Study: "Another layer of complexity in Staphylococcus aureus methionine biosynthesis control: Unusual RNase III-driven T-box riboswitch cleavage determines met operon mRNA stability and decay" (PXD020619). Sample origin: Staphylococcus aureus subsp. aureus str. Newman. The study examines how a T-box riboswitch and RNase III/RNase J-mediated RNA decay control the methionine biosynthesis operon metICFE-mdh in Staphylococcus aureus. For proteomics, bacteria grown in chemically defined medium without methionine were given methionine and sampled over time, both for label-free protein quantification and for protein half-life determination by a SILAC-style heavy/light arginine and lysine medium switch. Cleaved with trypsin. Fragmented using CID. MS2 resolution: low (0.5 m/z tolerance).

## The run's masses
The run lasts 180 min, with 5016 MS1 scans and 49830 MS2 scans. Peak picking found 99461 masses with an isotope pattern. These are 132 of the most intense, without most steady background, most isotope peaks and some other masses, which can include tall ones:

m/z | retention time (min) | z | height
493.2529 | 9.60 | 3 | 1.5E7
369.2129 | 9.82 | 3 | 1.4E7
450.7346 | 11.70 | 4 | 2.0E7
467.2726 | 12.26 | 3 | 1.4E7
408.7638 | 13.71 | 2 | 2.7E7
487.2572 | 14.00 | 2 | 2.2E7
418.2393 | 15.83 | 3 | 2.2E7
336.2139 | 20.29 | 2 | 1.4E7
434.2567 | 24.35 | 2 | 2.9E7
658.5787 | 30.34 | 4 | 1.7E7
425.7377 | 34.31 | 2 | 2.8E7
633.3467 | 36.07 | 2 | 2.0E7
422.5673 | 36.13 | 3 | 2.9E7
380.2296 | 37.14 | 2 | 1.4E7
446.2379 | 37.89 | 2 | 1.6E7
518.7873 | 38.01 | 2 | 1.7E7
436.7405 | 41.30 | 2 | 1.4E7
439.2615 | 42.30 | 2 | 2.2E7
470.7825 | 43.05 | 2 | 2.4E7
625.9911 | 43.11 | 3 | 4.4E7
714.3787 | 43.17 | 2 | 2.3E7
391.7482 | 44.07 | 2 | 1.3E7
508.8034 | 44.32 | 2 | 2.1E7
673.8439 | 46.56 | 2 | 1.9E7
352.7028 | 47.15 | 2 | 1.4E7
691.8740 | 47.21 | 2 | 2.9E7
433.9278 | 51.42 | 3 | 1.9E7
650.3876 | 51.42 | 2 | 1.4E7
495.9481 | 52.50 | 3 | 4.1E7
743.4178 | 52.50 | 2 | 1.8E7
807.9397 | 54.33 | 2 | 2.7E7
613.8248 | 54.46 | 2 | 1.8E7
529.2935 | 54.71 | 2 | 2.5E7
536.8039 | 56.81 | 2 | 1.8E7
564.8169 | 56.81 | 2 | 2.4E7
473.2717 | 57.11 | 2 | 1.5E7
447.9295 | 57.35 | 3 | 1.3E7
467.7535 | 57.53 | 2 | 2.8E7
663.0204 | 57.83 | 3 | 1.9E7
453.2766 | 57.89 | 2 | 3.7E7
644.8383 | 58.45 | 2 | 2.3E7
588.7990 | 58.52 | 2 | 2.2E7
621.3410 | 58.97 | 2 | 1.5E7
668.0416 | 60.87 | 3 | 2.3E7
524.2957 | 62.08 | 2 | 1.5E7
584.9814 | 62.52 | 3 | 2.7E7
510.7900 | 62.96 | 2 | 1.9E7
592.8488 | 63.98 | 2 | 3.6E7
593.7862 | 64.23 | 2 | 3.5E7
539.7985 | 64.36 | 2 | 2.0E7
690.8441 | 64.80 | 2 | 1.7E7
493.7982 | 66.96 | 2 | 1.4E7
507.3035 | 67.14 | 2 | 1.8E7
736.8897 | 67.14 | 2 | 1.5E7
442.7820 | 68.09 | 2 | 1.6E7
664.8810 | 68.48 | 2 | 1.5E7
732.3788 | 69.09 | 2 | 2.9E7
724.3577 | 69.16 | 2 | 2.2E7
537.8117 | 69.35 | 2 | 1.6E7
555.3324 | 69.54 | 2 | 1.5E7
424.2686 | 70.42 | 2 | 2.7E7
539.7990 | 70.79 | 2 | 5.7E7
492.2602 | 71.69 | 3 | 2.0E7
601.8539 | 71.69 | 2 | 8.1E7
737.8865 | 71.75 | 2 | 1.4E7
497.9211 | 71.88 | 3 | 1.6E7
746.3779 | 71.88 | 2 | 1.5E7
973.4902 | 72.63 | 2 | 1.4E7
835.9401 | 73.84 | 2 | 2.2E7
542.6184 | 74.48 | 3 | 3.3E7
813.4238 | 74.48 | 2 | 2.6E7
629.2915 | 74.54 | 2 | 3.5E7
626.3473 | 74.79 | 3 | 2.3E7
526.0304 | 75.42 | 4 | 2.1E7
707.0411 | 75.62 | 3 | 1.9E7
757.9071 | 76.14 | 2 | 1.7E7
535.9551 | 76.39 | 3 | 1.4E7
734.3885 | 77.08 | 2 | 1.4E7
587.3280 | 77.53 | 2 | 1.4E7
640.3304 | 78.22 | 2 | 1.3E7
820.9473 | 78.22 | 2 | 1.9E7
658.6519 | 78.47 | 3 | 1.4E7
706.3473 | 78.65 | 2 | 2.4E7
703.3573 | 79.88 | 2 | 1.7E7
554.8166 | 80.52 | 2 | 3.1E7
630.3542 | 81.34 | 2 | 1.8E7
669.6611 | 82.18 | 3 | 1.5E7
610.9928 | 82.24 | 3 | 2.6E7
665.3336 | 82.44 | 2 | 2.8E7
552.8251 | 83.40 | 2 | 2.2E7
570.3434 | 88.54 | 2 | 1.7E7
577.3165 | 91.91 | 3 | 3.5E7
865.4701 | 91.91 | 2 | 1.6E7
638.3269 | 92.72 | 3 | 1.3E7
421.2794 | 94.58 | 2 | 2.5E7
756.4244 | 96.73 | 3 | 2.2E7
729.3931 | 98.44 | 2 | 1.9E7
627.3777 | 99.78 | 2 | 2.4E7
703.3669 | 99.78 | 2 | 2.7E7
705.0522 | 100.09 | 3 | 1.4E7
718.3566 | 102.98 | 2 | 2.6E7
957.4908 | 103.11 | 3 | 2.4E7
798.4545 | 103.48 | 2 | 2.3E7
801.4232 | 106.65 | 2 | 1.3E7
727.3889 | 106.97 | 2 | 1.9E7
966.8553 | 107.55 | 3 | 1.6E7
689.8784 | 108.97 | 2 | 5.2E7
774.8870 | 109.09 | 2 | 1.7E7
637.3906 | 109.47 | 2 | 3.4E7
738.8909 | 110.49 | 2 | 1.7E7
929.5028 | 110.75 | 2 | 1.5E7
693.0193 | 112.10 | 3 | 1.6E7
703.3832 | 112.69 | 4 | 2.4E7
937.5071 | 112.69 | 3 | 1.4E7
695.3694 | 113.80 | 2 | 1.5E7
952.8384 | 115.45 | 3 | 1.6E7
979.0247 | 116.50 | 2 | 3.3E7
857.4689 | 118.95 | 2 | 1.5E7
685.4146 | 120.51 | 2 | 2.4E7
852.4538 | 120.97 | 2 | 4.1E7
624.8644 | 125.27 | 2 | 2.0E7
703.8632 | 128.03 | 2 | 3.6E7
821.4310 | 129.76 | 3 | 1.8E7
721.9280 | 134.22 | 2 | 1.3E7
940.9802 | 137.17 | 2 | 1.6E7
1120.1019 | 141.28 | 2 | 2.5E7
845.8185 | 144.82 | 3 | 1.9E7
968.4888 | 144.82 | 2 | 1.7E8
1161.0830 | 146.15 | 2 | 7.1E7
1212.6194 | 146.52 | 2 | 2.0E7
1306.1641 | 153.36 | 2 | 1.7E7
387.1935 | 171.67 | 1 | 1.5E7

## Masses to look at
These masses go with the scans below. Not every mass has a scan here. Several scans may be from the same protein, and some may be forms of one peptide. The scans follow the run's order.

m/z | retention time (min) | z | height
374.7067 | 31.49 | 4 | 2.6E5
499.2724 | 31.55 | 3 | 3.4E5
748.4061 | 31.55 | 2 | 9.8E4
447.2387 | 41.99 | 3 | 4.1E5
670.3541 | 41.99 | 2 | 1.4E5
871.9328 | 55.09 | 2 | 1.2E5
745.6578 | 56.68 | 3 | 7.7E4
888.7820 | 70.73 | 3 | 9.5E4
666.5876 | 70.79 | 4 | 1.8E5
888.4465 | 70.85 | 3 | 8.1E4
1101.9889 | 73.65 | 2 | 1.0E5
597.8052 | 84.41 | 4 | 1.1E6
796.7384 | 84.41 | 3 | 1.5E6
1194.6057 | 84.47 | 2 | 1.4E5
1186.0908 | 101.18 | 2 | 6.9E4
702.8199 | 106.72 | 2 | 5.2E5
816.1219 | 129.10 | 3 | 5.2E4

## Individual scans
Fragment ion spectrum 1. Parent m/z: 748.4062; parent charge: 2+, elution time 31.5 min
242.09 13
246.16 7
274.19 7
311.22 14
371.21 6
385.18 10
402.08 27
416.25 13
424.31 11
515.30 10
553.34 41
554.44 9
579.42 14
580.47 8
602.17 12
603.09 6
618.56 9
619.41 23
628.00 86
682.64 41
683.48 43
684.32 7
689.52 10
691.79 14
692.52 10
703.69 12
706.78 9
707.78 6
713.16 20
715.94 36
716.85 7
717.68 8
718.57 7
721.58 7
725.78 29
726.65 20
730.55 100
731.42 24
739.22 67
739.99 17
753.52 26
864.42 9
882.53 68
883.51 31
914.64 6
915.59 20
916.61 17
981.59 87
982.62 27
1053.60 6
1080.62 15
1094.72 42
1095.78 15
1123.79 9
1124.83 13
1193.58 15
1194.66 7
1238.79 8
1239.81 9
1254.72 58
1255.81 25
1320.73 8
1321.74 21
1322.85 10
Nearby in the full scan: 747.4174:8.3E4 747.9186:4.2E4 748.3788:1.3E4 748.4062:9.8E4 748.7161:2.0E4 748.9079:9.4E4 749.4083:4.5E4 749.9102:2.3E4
Match: IQC[Carbamidomethyl]IVEAEHLKR, firm, 99%
Ion assignments:
242.09 13 b2
246.16 7 unassigned
274.19 7 unassigned
311.22 14 unassigned
371.21 6 unassigned
385.18 10 b3-NH3
402.08 27 b3
416.25 13 y3
424.31 11 unassigned
515.30 10 b4
553.34 41 y4
554.44 9 y4+i
579.42 14 unassigned
580.47 8 unassigned
602.17 12 unassigned
603.09 6 unassigned
618.56 9 unassigned
619.41 23 unassigned
628.00 86 y10(2+)
682.64 41 y5
683.48 43 unassigned
684.32 7 unassigned
689.52 10 unassigned
691.79 14 unassigned
692.52 10 unassigned
703.69 12 unassigned
706.78 9 unassigned
707.78 6 unassigned
713.16 20 unassigned
715.94 36 unassigned
716.85 7 unassigned
717.68 8 unassigned
718.57 7 unassigned
721.58 7 unassigned
725.78 29 unassigned
726.65 20 unassigned
730.55 100 unassigned
731.42 24 unassigned
739.22 67 prec-H2O(2+)
739.99 17 unassigned
753.52 26 y6
864.42 9 unassigned
882.53 68 y7
883.51 31 y7+i
914.64 6 unassigned
915.59 20 unassigned
916.61 17 unassigned
981.59 87 y8
982.62 27 y8+i
1053.60 6 unassigned
1080.62 15 b9
1094.72 42 y9
1095.78 15 y9+i
1123.79 9 unassigned
1124.83 13 unassigned
1193.58 15 b10
1194.66 7 b10+i
1238.79 8 unassigned
1239.81 9 unassigned
1254.72 58 y10
1255.81 25 y10+i
1320.73 8 unassigned
1321.74 21 b11
1322.85 10 b11+i

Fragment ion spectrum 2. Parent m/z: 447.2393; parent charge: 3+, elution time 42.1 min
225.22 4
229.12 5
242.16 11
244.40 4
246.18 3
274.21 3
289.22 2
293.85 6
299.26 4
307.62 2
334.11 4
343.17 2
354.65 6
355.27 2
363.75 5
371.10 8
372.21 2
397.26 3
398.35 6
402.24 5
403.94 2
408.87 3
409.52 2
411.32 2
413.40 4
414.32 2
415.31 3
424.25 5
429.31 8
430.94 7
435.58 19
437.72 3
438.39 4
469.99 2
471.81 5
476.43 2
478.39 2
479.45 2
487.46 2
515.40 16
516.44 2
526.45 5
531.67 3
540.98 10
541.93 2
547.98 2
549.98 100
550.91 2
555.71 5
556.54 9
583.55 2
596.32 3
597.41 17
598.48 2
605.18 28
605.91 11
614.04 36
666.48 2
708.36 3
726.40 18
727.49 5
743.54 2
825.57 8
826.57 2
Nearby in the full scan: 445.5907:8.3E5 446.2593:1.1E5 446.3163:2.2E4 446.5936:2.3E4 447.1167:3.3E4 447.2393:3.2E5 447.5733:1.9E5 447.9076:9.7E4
Against scan 1, this peptide measures about 156.10 Da lighter. Shared peaks include that scan's b2, b3 and b4. Shifted by that mass, divided by the ion's charge: scan 1's y4 to 397.26 (y3 here), y5 to 526.45 (y4 here), y7 to 726.40 (y6 here), y8 to 825.57 (y7 here), y10(2+) to 549.98 (y9(2+) here).
Match: IQC[Carbamidomethyl]IVEAEHLK, firm, 99%
Ion assignments:
225.22 4 b2-NH3
229.12 5 unassigned
242.16 11 b2
244.40 4 unassigned
246.18 3 unassigned
274.21 3 unassigned
289.22 2 unassigned
293.85 6 unassigned
299.26 4 unassigned
307.62 2 unassigned
334.11 4 unassigned
343.17 2 unassigned
354.65 6 unassigned
355.27 2 unassigned
363.75 5 unassigned
371.10 8 unassigned
372.21 2 unassigned
397.26 3 y3
398.35 6 unassigned
402.24 5 b3
403.94 2 unassigned
408.87 3 unassigned
409.52 2 unassigned
411.32 2 unassigned
413.40 4 y7(2+)
414.32 2 unassigned
415.31 3 unassigned
424.25 5 unassigned
429.31 8 unassigned
430.94 7 unassigned
435.58 19 unassigned
437.72 3 unassigned
438.39 4 unassigned
469.99 2 y8(2+)
471.81 5 unassigned
476.43 2 unassigned
478.39 2 unassigned
479.45 2 unassigned
487.46 2 unassigned
515.40 16 b4
516.44 2 b4+i
526.45 5 y4
531.67 3 unassigned
540.98 10 b9(2+) or y9-H2O(2+)
541.93 2 unassigned
547.98 2 unassigned
549.98 100 y9(2+)
550.91 2 unassigned
555.71 5 unassigned
556.54 9 unassigned
583.55 2 unassigned
596.32 3 unassigned
597.41 17 y5 or b10(2+)
598.48 2 unassigned
605.18 28 y10-H2O(2+) or y10-NH3(2+)
605.91 11 unassigned
614.04 36 y10(2+)
666.48 2 unassigned
708.36 3 unassigned
726.40 18 y6
727.49 5 y6+i
743.54 2 b6
825.57 8 y7
826.57 2 y7+i

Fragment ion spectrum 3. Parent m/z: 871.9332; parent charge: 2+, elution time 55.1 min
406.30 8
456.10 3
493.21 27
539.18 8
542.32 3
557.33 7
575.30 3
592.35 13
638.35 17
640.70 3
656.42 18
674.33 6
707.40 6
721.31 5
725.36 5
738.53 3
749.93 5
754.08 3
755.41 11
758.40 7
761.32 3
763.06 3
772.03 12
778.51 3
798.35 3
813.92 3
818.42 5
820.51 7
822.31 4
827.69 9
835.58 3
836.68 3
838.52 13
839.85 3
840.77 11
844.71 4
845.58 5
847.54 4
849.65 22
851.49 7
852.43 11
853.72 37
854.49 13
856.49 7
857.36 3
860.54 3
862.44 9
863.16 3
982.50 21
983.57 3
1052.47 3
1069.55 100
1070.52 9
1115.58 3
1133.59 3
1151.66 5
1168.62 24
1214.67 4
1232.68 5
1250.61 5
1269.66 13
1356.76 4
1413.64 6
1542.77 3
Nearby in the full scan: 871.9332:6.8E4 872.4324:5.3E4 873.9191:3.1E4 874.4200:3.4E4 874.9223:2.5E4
Match: VTEGSTVSINYVSGSSR, firm, 99%
Ion assignments:
406.30 8 y4
456.10 3 unassigned
493.21 27 y5
539.18 8 unassigned
542.32 3 unassigned
557.33 7 b6-H2O
575.30 3 unassigned
592.35 13 y6
638.35 17 unassigned
640.70 3 unassigned
656.42 18 b7-H2O
674.33 6 b7
707.40 6 y14(2+)
721.31 5 unassigned
725.36 5 unassigned
738.53 3 unassigned
749.93 5 unassigned
754.08 3 unassigned
755.41 11 y7
758.40 7 unassigned
761.32 3 b8
763.06 3 unassigned
772.03 12 y15(2+)
778.51 3 unassigned
798.35 3 unassigned
813.92 3 unassigned
818.42 5 unassigned
820.51 7 unassigned
822.31 4 unassigned
827.69 9 unassigned
835.58 3 unassigned
836.68 3 unassigned
838.52 13 unassigned
839.85 3 unassigned
840.77 11 unassigned
844.71 4 unassigned
845.58 5 unassigned
847.54 4 unassigned
849.65 22 unassigned
851.49 7 y8-H2O
852.43 11 y8-NH3
853.72 37 unassigned
854.49 13 unassigned
856.49 7 b9-H2O
857.36 3 b9-H2O+i
860.54 3 unassigned
862.44 9 unassigned
863.16 3 unassigned
982.50 21 y9
983.57 3 y9+i
1052.47 3 y10-NH3
1069.55 100 y10
1070.52 9 y10+i
1115.58 3 unassigned
1133.59 3 b11-H2O
1151.66 5 unassigned
1168.62 24 y11
1214.67 4 unassigned
1232.68 5 b12-H2O
1250.61 5 b12
1269.66 13 y12
1356.76 4 y13
1413.64 6 y14
1542.77 3 y15

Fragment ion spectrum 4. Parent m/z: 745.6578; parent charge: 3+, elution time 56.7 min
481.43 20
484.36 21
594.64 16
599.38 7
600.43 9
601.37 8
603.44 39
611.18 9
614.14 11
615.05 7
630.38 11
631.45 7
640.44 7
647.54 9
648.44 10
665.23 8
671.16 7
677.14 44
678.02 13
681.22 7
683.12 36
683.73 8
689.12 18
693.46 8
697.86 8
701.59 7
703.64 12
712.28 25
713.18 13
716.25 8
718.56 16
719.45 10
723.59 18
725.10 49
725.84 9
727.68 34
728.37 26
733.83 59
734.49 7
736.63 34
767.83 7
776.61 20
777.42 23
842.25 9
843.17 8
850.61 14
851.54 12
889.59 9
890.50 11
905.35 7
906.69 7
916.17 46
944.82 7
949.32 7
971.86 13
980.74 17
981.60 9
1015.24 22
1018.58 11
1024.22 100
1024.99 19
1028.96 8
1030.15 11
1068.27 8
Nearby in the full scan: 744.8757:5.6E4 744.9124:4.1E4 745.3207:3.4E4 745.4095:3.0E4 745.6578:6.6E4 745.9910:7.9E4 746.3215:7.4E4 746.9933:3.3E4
Match: TSSEMM[Oxidation]EW[Dioxidation]EDGKEYPVIR, tentative, 55% or TSSEM[Oxidation]MEW[Dioxidation]EDGKEYPVIR, speculative, 35%
The peaks do not settle the modification site.
Ion assignments under the best match:
481.43 20 y8(2+)
484.36 21 y4
594.64 16 unassigned
599.38 7 unassigned
600.43 9 unassigned
601.37 8 unassigned
603.44 39 y10(2+)
611.18 9 unassigned
614.14 11 unassigned
615.05 7 unassigned
630.38 11 y5-NH3
631.45 7 unassigned
640.44 7 unassigned
647.54 9 y5
648.44 10 unassigned
665.23 8 b6-H2O
671.16 7 unassigned
677.14 44 unassigned
678.02 13 unassigned
681.22 7 unassigned
683.12 36 y16(3+) or b6
683.73 8 unassigned
689.12 18 unassigned
693.46 8 unassigned
697.86 8 unassigned
701.59 7 unassigned
703.64 12 unassigned
712.28 25 y11(2+) or y17(3+)
713.18 13 unassigned
716.25 8 unassigned
718.56 16 unassigned
719.45 10 unassigned
723.59 18 unassigned
725.10 49 unassigned
725.84 9 unassigned
727.68 34 unassigned
728.37 26 unassigned
733.83 59 unassigned
734.49 7 unassigned
736.63 34 unassigned
767.83 7 unassigned
776.61 20 y6
777.42 23 unassigned
842.25 9 unassigned
843.17 8 unassigned
850.61 14 y13(2+)
851.54 12 unassigned
889.59 9 unassigned
890.50 11 unassigned
905.35 7 unassigned
906.69 7 unassigned
916.17 46 y14(2+)
944.82 7 unassigned
949.32 7 unassigned
971.86 13 unassigned
980.74 17 y15(2+)
981.60 9 unassigned
1015.24 22 unassigned
1018.58 11 unassigned
1024.22 100 y16(2+)
1024.99 19 unassigned
1028.96 8 unassigned
1030.15 11 unassigned
1068.27 8 unassigned

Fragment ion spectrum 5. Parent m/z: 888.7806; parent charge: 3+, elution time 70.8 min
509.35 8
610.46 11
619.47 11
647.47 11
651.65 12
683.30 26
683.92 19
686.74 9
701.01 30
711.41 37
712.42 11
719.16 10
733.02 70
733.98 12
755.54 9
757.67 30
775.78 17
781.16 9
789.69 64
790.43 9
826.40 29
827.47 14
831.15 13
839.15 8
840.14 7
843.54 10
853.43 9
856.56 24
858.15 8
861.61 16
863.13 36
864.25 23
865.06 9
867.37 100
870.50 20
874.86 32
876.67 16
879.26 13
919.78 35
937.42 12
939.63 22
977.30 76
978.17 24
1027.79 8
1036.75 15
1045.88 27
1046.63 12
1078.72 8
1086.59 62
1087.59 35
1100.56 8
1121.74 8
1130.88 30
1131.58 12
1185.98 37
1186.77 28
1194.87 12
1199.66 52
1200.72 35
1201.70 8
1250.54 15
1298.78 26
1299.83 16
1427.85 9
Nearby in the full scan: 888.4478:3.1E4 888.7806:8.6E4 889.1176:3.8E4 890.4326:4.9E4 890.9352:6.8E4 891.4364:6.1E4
Match: M[Oxidation]KQGIHPEYHQVIFLDTTTNFK picked at isotope +1, tentative, 55% or M[Oxidation]KQGIHPEYHQ[Deamidated]VIFLDTTTNFK, speculative, 35% or M[Oxidation]KQGIHPEYHQVIFLDTTTN[Deamidated]FK, speculative, 5%
Either deamidation, or the instrument picked a heavier isotope.
Ion assignments under the best match:
509.35 8 y4
610.46 11 y5 or b10-H2O(2+)
619.47 11 b10(2+) or y15(3+)
647.47 11 unassigned
651.65 12 unassigned
683.30 26 b11(2+)
683.92 19 unassigned
686.74 9 unassigned
701.01 30 unassigned
711.41 37 y6 or b6
712.42 11 unassigned
719.16 10 unassigned
733.02 70 b12(2+)
733.98 12 unassigned
755.54 9 unassigned
757.67 30 unassigned
775.78 17 unassigned
781.16 9 unassigned
789.69 64 b13(2+)
790.43 9 b7-H2O
826.40 29 y7
827.47 14 y7+i
831.15 13 unassigned
839.15 8 unassigned
840.14 7 unassigned
843.54 10 unassigned
853.43 9 unassigned
856.56 24 unassigned
858.15 8 unassigned
861.61 16 unassigned
863.13 36 b14(2+)
864.25 23 unassigned
865.06 9 unassigned
867.37 100 unassigned
870.50 20 unassigned
874.86 32 unassigned
876.67 16 unassigned
879.26 13 unassigned
919.78 35 b15(2+)
937.42 12 b8
939.63 22 y8
977.30 76 y16(2+) or b16(2+)
978.17 24 unassigned
1027.79 8 b17(2+)
1036.75 15 y17-H2O(2+)
1045.88 27 y17(2+)
1046.63 12 unassigned
1078.72 8 unassigned
1086.59 62 y9
1087.59 35 y9+i
1100.56 8 b9
1121.74 8 y19-H2O(2+)
1130.88 30 y19(2+)
1131.58 12 unassigned
1185.98 37 b20(2+)
1186.77 28 unassigned
1194.87 12 y20(2+)
1199.66 52 y10
1200.72 35 y10+i
1201.70 8 unassigned
1250.54 15 unassigned
1298.78 26 y11
1299.83 16 y11+i
1427.85 9 unassigned

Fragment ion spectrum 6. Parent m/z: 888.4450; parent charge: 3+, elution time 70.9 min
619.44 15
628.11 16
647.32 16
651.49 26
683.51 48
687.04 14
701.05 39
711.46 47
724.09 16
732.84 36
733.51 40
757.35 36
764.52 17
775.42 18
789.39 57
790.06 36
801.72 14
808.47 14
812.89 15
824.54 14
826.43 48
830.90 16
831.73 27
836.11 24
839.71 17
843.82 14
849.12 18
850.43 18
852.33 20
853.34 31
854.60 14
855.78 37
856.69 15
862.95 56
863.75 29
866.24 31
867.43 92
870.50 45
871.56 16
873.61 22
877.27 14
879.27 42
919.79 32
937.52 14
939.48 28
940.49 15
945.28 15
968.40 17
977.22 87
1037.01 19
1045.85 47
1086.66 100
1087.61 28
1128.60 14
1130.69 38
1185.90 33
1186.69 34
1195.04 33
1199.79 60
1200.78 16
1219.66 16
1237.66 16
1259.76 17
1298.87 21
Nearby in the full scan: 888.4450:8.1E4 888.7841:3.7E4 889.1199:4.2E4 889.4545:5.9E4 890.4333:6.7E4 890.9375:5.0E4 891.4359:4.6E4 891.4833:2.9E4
Match: M[Oxidation]KQGIHPEYHQVIFLDTTTNFK, firm, 99%
Ion assignments:
619.44 15 b10(2+) or y15(3+)
628.11 16 unassigned
647.32 16 unassigned
651.49 26 unassigned
683.51 48 b11(2+)
687.04 14 unassigned
701.05 39 unassigned
711.46 47 y6 or b6
724.09 16 b12-H2O(2+)
732.84 36 b12(2+)
733.51 40 unassigned
757.35 36 unassigned
764.52 17 unassigned
775.42 18 unassigned
789.39 57 b13(2+)
790.06 36 unassigned
801.72 14 unassigned
808.47 14 b7
812.89 15 unassigned
824.54 14 unassigned
826.43 48 y7
830.90 16 unassigned
831.73 27 unassigned
836.11 24 unassigned
839.71 17 unassigned
843.82 14 unassigned
849.12 18 unassigned
850.43 18 unassigned
852.33 20 unassigned
853.34 31 unassigned
854.60 14 unassigned
855.78 37 unassigned
856.69 15 unassigned
862.95 56 b14(2+)
863.75 29 unassigned
866.24 31 unassigned
867.43 92 unassigned
870.50 45 unassigned
871.56 16 unassigned
873.61 22 unassigned
877.27 14 unassigned
879.27 42 unassigned
919.79 32 b15(2+)
937.52 14 b8
939.48 28 y8
940.49 15 y8+i
945.28 15 unassigned
968.40 17 unassigned
977.22 87 y16(2+) or b16(2+)
1037.01 19 unassigned
1045.85 47 y17(2+)
1086.66 100 y9
1087.61 28 y9+i
1128.60 14 b19(2+)
1130.69 38 y19(2+)
1185.90 33 b20(2+)
1186.69 34 unassigned
1195.04 33 y20(2+)
1199.79 60 y10
1200.78 16 y10+i
1219.66 16 b10-H2O
1237.66 16 b10
1259.76 17 unassigned
1298.87 21 y11

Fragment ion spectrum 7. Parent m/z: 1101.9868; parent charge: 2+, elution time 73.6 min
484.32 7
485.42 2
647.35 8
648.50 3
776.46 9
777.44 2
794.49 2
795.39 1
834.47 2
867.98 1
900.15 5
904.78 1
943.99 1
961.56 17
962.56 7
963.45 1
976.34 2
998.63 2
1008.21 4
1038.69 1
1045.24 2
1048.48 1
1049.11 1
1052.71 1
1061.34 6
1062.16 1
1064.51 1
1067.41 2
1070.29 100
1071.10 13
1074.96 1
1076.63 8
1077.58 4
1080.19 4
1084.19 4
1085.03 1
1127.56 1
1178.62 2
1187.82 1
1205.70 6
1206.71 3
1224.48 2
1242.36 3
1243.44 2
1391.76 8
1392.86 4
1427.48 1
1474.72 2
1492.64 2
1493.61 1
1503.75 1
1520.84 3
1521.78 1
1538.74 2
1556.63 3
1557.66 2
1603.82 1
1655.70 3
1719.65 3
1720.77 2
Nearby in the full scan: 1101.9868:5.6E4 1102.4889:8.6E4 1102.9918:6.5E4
Match: TSSEMM[Oxidation]EWEDGKEYPVIR, fair, 80% or TSSEM[Oxidation]MEWEDGKEYPVIR, speculative, 20%
The peaks do not settle the modification site.
Ion assignments under the best match:
484.32 7 y4
485.42 2 y4+i
647.35 8 y5
648.50 3 y5+i
776.46 9 y6
777.44 2 y6+i
794.49 2 unassigned
795.39 1 unassigned
834.47 2 y13(2+)
867.98 1 unassigned
900.15 5 unassigned
904.78 1 unassigned
943.99 1 unassigned
961.56 17 y8
962.56 7 y8+i
963.45 1 unassigned
976.34 2 unassigned
998.63 2 unassigned
1008.21 4 y16(2+)
1038.69 1 unassigned
1045.24 2 unassigned
1048.48 1 unassigned
1049.11 1 unassigned
1052.71 1 unassigned
1061.34 6 unassigned
1062.16 1 unassigned
1064.51 1 unassigned
1067.41 2 unassigned
1070.29 100 unassigned
1071.10 13 unassigned
1074.96 1 unassigned
1076.63 8 y9
1077.58 4 y9+i
1080.19 4 unassigned
1084.19 4 unassigned
1085.03 1 unassigned
1127.56 1 unassigned
1178.62 2 unassigned
1187.82 1 unassigned
1205.70 6 y10
1206.71 3 y10+i
1224.48 2 unassigned
1242.36 3 b10
1243.44 2 b10+i
1391.76 8 y11
1392.86 4 y11+i
1427.48 1 unassigned
1474.72 2 unassigned
1492.64 2 unassigned
1493.61 1 unassigned
1503.75 1 unassigned
1520.84 3 y12
1521.78 1 y12+i
1538.74 2 unassigned
1556.63 3 b13
1557.66 2 b13+i
1603.82 1 unassigned
1655.70 3 unassigned
1719.65 3 b14
1720.77 2 b14+i

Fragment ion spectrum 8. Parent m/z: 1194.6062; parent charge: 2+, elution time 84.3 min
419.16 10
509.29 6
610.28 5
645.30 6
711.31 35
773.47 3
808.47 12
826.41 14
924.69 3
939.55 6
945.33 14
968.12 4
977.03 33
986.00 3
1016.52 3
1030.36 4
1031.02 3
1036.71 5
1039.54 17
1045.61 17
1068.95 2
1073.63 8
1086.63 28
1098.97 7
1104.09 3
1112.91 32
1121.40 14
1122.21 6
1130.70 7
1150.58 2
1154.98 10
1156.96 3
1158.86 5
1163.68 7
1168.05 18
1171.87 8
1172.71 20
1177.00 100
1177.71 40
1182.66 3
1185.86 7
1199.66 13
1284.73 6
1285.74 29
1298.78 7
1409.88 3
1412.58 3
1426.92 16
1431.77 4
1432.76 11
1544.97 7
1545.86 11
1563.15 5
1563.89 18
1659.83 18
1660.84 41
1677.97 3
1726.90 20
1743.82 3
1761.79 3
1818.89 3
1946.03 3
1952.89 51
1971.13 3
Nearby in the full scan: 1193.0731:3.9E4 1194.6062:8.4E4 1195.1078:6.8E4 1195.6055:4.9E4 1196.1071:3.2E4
Against scan 6, the neutral mass is about 275.12 Da lighter. Recurring here: that scan's y7, y8, y9, y10, y11, y17(2+) and y19(2+).
Match: QGIHPEYHQVIFLDTTTNFK, firm, 99%
Ion assignments:
419.16 10 b4-NH3
509.29 6 y4
610.28 5 y5
645.30 6 b6-NH3
711.31 35 y6
773.47 3 unassigned
808.47 12 b7-NH3 or y7-H2O
826.41 14 y7
924.69 3 unassigned
939.55 6 y8
945.33 14 b8-NH3
968.12 4 y16-H2O(2+)
977.03 33 y16(2+)
986.00 3 unassigned
1016.52 3 unassigned
1030.36 4 unassigned
1031.02 3 unassigned
1036.71 5 y17-H2O(2+)
1039.54 17 unassigned
1045.61 17 y17(2+)
1068.95 2 unassigned
1073.63 8 b9-NH3
1086.63 28 y9
1098.97 7 unassigned
1104.09 3 unassigned
1112.91 32 unassigned
1121.40 14 unassigned
1122.21 6 unassigned
1130.70 7 y19(2+)
1150.58 2 unassigned
1154.98 10 unassigned
1156.96 3 unassigned
1158.86 5 unassigned
1163.68 7 unassigned
1168.05 18 unassigned
1171.87 8 unassigned
1172.71 20 b10-NH3
1177.00 100 unassigned
1177.71 40 unassigned
1182.66 3 y10-NH3
1185.86 7 prec-H2O(2+)
1199.66 13 y10
1284.73 6 b11-H2O
1285.74 29 b11-NH3
1298.78 7 y11
1409.88 3 y12-NH3
1412.58 3 unassigned
1426.92 16 y12
1431.77 4 b12-H2O
1432.76 11 b12-NH3
1544.97 7 b13-H2O
1545.86 11 b13-NH3 or y13-H2O
1563.15 5 unassigned
1563.89 18 y13
1659.83 18 b14-H2O
1660.84 41 b14-NH3
1677.97 3 b14
1726.90 20 y14
1743.82 3 unassigned
1761.79 3 b15-NH3
1818.89 3 unassigned
1946.03 3 unassigned
1952.89 51 y16
1971.13 3 unassigned

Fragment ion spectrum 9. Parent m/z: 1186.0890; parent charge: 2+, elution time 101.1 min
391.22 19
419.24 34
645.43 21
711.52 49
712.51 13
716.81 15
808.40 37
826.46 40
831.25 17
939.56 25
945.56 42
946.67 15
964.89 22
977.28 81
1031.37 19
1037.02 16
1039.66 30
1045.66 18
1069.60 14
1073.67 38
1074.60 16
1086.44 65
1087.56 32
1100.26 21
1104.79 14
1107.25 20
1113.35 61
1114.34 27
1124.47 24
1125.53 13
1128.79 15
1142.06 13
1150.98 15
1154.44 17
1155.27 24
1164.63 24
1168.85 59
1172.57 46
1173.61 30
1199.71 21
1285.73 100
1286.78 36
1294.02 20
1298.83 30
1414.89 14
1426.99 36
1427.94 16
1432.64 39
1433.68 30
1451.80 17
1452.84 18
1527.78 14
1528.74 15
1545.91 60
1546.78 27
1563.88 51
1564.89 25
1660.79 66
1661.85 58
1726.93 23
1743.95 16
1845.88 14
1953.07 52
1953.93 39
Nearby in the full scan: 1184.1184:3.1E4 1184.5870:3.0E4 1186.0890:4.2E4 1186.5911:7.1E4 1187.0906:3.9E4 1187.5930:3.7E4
Relative to scan 8, the neutral mass is about 17.03 Da lighter. The peaks in common include that scan's y9, y10, y11, y12, y13, y14, y16 and y16(2+). Shifted by that mass: that scan's b14 to 1660.79.
Match: [Gln->pyro-Glu]-QGIHPEYHQVIFLDTTTNFK, firm, 99%
Ion assignments:
391.22 19 a4 or y3-NH3
419.24 34 b4
645.43 21 b6
711.52 49 y6
712.51 13 y6+i
716.81 15 unassigned
808.40 37 b7
826.46 40 y7
831.25 17 b14(2+)
939.56 25 y8
945.56 42 b8
946.67 15 b8+i
964.89 22 unassigned
977.28 81 y16(2+)
1031.37 19 unassigned
1037.02 16 unassigned
1039.66 30 b18(2+)
1045.66 18 y17(2+) or a9
1069.60 14 y9-NH3
1073.67 38 b9
1074.60 16 b9+i
1086.44 65 y9
1087.56 32 y9+i
1100.26 21 unassigned
1104.79 14 unassigned
1107.25 20 unassigned
1113.35 61 b19(2+)
1114.34 27 unassigned
1124.47 24 unassigned
1125.53 13 unassigned
1128.79 15 unassigned
1142.06 13 unassigned
1150.98 15 unassigned
1154.44 17 unassigned
1155.27 24 unassigned
1164.63 24 unassigned
1168.85 59 unassigned
1172.57 46 b10
1173.61 30 b10+i
1199.71 21 y10
1285.73 100 b11
1286.78 36 b11+i
1294.02 20 unassigned
1298.83 30 y11
1414.89 14 b12-H2O
1426.99 36 y12
1427.94 16 y12+i
1432.64 39 b12
1433.68 30 b12+i
1451.80 17 unassigned
1452.84 18 unassigned
1527.78 14 b13-H2O
1528.74 15 b13-NH3
1545.91 60 b13
1546.78 27 b13+i
1563.88 51 y13
1564.89 25 y13+i
1660.79 66 b14
1661.85 58 b14+i
1726.93 23 y14
1743.95 16 b15-H2O
1845.88 14 b16-NH3
1953.07 52 y16
1953.93 39 y16+i

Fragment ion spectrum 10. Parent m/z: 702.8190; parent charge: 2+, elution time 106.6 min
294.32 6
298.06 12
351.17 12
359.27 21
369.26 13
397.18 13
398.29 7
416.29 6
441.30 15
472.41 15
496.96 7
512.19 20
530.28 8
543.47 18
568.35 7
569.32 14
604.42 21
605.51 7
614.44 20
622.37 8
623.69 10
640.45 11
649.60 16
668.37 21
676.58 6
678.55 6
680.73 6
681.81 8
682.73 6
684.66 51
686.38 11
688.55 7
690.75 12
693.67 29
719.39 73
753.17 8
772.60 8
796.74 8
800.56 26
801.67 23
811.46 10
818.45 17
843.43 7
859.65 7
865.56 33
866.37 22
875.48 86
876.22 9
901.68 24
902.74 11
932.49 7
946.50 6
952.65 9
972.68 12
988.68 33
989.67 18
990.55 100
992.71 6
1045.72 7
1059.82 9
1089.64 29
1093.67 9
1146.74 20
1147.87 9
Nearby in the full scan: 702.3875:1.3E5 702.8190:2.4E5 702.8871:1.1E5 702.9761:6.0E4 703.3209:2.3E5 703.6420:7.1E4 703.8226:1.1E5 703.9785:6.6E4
Match: EGEVDGVDYFFK, firm, 99%
Ion assignments:
294.32 6 y2
298.06 12 unassigned
351.17 12 unassigned
359.27 21 unassigned
369.26 13 unassigned
397.18 13 b4-H2O
398.29 7 unassigned
416.29 6 unassigned
441.30 15 y3
472.41 15 unassigned
496.96 7 unassigned
512.19 20 b5-H2O
530.28 8 b5
543.47 18 unassigned
568.35 7 unassigned
569.32 14 b6-H2O
604.42 21 y4
605.51 7 y4+i
614.44 20 unassigned
622.37 8 unassigned
623.69 10 unassigned
640.45 11 unassigned
649.60 16 unassigned
668.37 21 b7-H2O
676.58 6 unassigned
678.55 6 unassigned
680.73 6 unassigned
681.81 8 unassigned
682.73 6 unassigned
684.66 51 unassigned
686.38 11 b7
688.55 7 unassigned
690.75 12 unassigned
693.67 29 unassigned
719.39 73 y5
753.17 8 unassigned
772.60 8 unassigned
796.74 8 unassigned
800.56 26 unassigned
801.67 23 unassigned
811.46 10 unassigned
818.45 17 y6
843.43 7 unassigned
859.65 7 unassigned
865.56 33 unassigned
866.37 22 unassigned
875.48 86 y7
876.22 9 unassigned
901.68 24 unassigned
902.74 11 unassigned
932.49 7 unassigned
946.50 6 b9-H2O
952.65 9 unassigned
972.68 12 unassigned
988.68 33 unassigned
989.67 18 unassigned
990.55 100 y8
992.71 6 unassigned
1045.72 7 unassigned
1059.82 9 unassigned
1089.64 29 y9
1093.67 9 unassigned
1146.74 20 unassigned
1147.87 9 unassigned

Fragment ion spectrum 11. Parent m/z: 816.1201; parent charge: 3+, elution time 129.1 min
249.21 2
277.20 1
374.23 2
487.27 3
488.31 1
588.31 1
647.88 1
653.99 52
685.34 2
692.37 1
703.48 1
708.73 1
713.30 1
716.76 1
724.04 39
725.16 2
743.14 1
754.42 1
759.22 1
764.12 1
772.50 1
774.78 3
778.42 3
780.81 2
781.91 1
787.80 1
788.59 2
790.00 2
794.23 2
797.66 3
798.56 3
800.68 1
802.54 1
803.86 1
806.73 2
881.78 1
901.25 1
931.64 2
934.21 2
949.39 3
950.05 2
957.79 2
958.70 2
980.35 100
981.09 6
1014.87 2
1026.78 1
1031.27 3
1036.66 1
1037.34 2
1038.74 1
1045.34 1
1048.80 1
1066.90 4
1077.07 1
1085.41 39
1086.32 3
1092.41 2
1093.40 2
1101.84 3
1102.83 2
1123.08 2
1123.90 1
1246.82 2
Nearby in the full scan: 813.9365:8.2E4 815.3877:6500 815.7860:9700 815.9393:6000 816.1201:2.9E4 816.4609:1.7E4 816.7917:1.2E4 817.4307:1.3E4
Match: LYPIPGGSIMGIPTDIKPFVTTK picked at isotope +1, good, 90%
Ion assignments:
249.21 2 a2
277.20 1 unassigned
374.23 2 unassigned
487.27 3 b4
488.31 1 b4+i
588.31 1 unassigned
647.88 1 unassigned
653.99 52 y19(3+)
685.34 2 unassigned
692.37 1 unassigned
703.48 1 unassigned
708.73 1 unassigned
713.30 1 unassigned
716.76 1 unassigned
724.04 39 y21(3+)
725.16 2 unassigned
743.14 1 unassigned
754.42 1 unassigned
759.22 1 unassigned
764.12 1 unassigned
772.50 1 unassigned
774.78 3 y14(2+)
778.42 3 y22(3+)
780.81 2 unassigned
781.91 1 unassigned
787.80 1 unassigned
788.59 2 unassigned
790.00 2 unassigned
794.23 2 unassigned
797.66 3 unassigned
798.56 3 unassigned
800.68 1 unassigned
802.54 1 unassigned
803.86 1 unassigned
806.73 2 unassigned
881.78 1 unassigned
901.25 1 unassigned
931.64 2 y18(2+)
934.21 2 unassigned
949.39 3 unassigned
950.05 2 unassigned
957.79 2 unassigned
958.70 2 unassigned
980.35 100 y19(2+)
981.09 6 unassigned
1014.87 2 unassigned
1026.78 1 unassigned
1031.27 3 unassigned
1036.66 1 unassigned
1037.34 2 unassigned
1038.74 1 unassigned
1045.34 1 unassigned
1048.80 1 unassigned
1066.90 4 unassigned
1077.07 1 unassigned
1085.41 39 y21(2+)
1086.32 3 unassigned
1092.41 2 unassigned
1093.40 2 unassigned
1101.84 3 unassigned
1102.83 2 unassigned
1123.08 2 unassigned
1123.90 1 unassigned
1246.82 2 unassigned

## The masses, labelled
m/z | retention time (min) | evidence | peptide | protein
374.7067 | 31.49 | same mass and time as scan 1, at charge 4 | IQC[Carbamidomethyl]IVEAEHLKR | gmk
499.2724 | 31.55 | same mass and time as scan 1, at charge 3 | IQC[Carbamidomethyl]IVEAEHLKR | gmk
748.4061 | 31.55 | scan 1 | IQC[Carbamidomethyl]IVEAEHLKR | gmk
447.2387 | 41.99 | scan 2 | IQC[Carbamidomethyl]IVEAEHLK | gmk
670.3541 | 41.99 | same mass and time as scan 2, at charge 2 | IQC[Carbamidomethyl]IVEAEHLK | gmk
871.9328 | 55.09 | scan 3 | VTEGSTVSINYVSGSSR | purR
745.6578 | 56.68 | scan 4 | TSSEMM[Oxidation]EW[Dioxidation]EDGKEYPVIR (site uncertain) | rpmE2
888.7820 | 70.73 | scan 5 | M[Oxidation]KQGIHPEYHQVIFLDTTTNFK picked at isotope +1 (uncertain) | rpmE2
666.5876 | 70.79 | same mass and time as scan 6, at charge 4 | M[Oxidation]KQGIHPEYHQVIFLDTTTNFK | rpmE2
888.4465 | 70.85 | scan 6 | M[Oxidation]KQGIHPEYHQVIFLDTTTNFK | rpmE2
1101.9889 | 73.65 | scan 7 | TSSEMM[Oxidation]EWEDGKEYPVIR (site uncertain) | rpmE2
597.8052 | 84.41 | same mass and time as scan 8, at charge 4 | QGIHPEYHQVIFLDTTTNFK | rpmE2
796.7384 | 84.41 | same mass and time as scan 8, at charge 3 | QGIHPEYHQVIFLDTTTNFK | rpmE2
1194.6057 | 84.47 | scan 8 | QGIHPEYHQVIFLDTTTNFK | rpmE2
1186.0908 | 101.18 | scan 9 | [Gln->pyro-Glu]-QGIHPEYHQVIFLDTTTNFK | rpmE2
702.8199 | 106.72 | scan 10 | EGEVDGVDYFFK | gmk
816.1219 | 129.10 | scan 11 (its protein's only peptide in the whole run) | LYPIPGGSIMGIPTDIKPFVTTK picked at isotope +1 | hemY (rests on one peptide)

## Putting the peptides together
- Scans 1, 2 and 10: 3 peptides of Guanylate kinase (gmk, P65219). These scans cover residues 47-58 and 180-191 of its 207 residues.
- Scans 4, 5, 6, 7, 8 and 9: 3 peptides of Large ribosomal subunit protein bL31B (rpmE2, A6QIW4). These scans cover residues 1-22 and 30-47 of its 84 residues.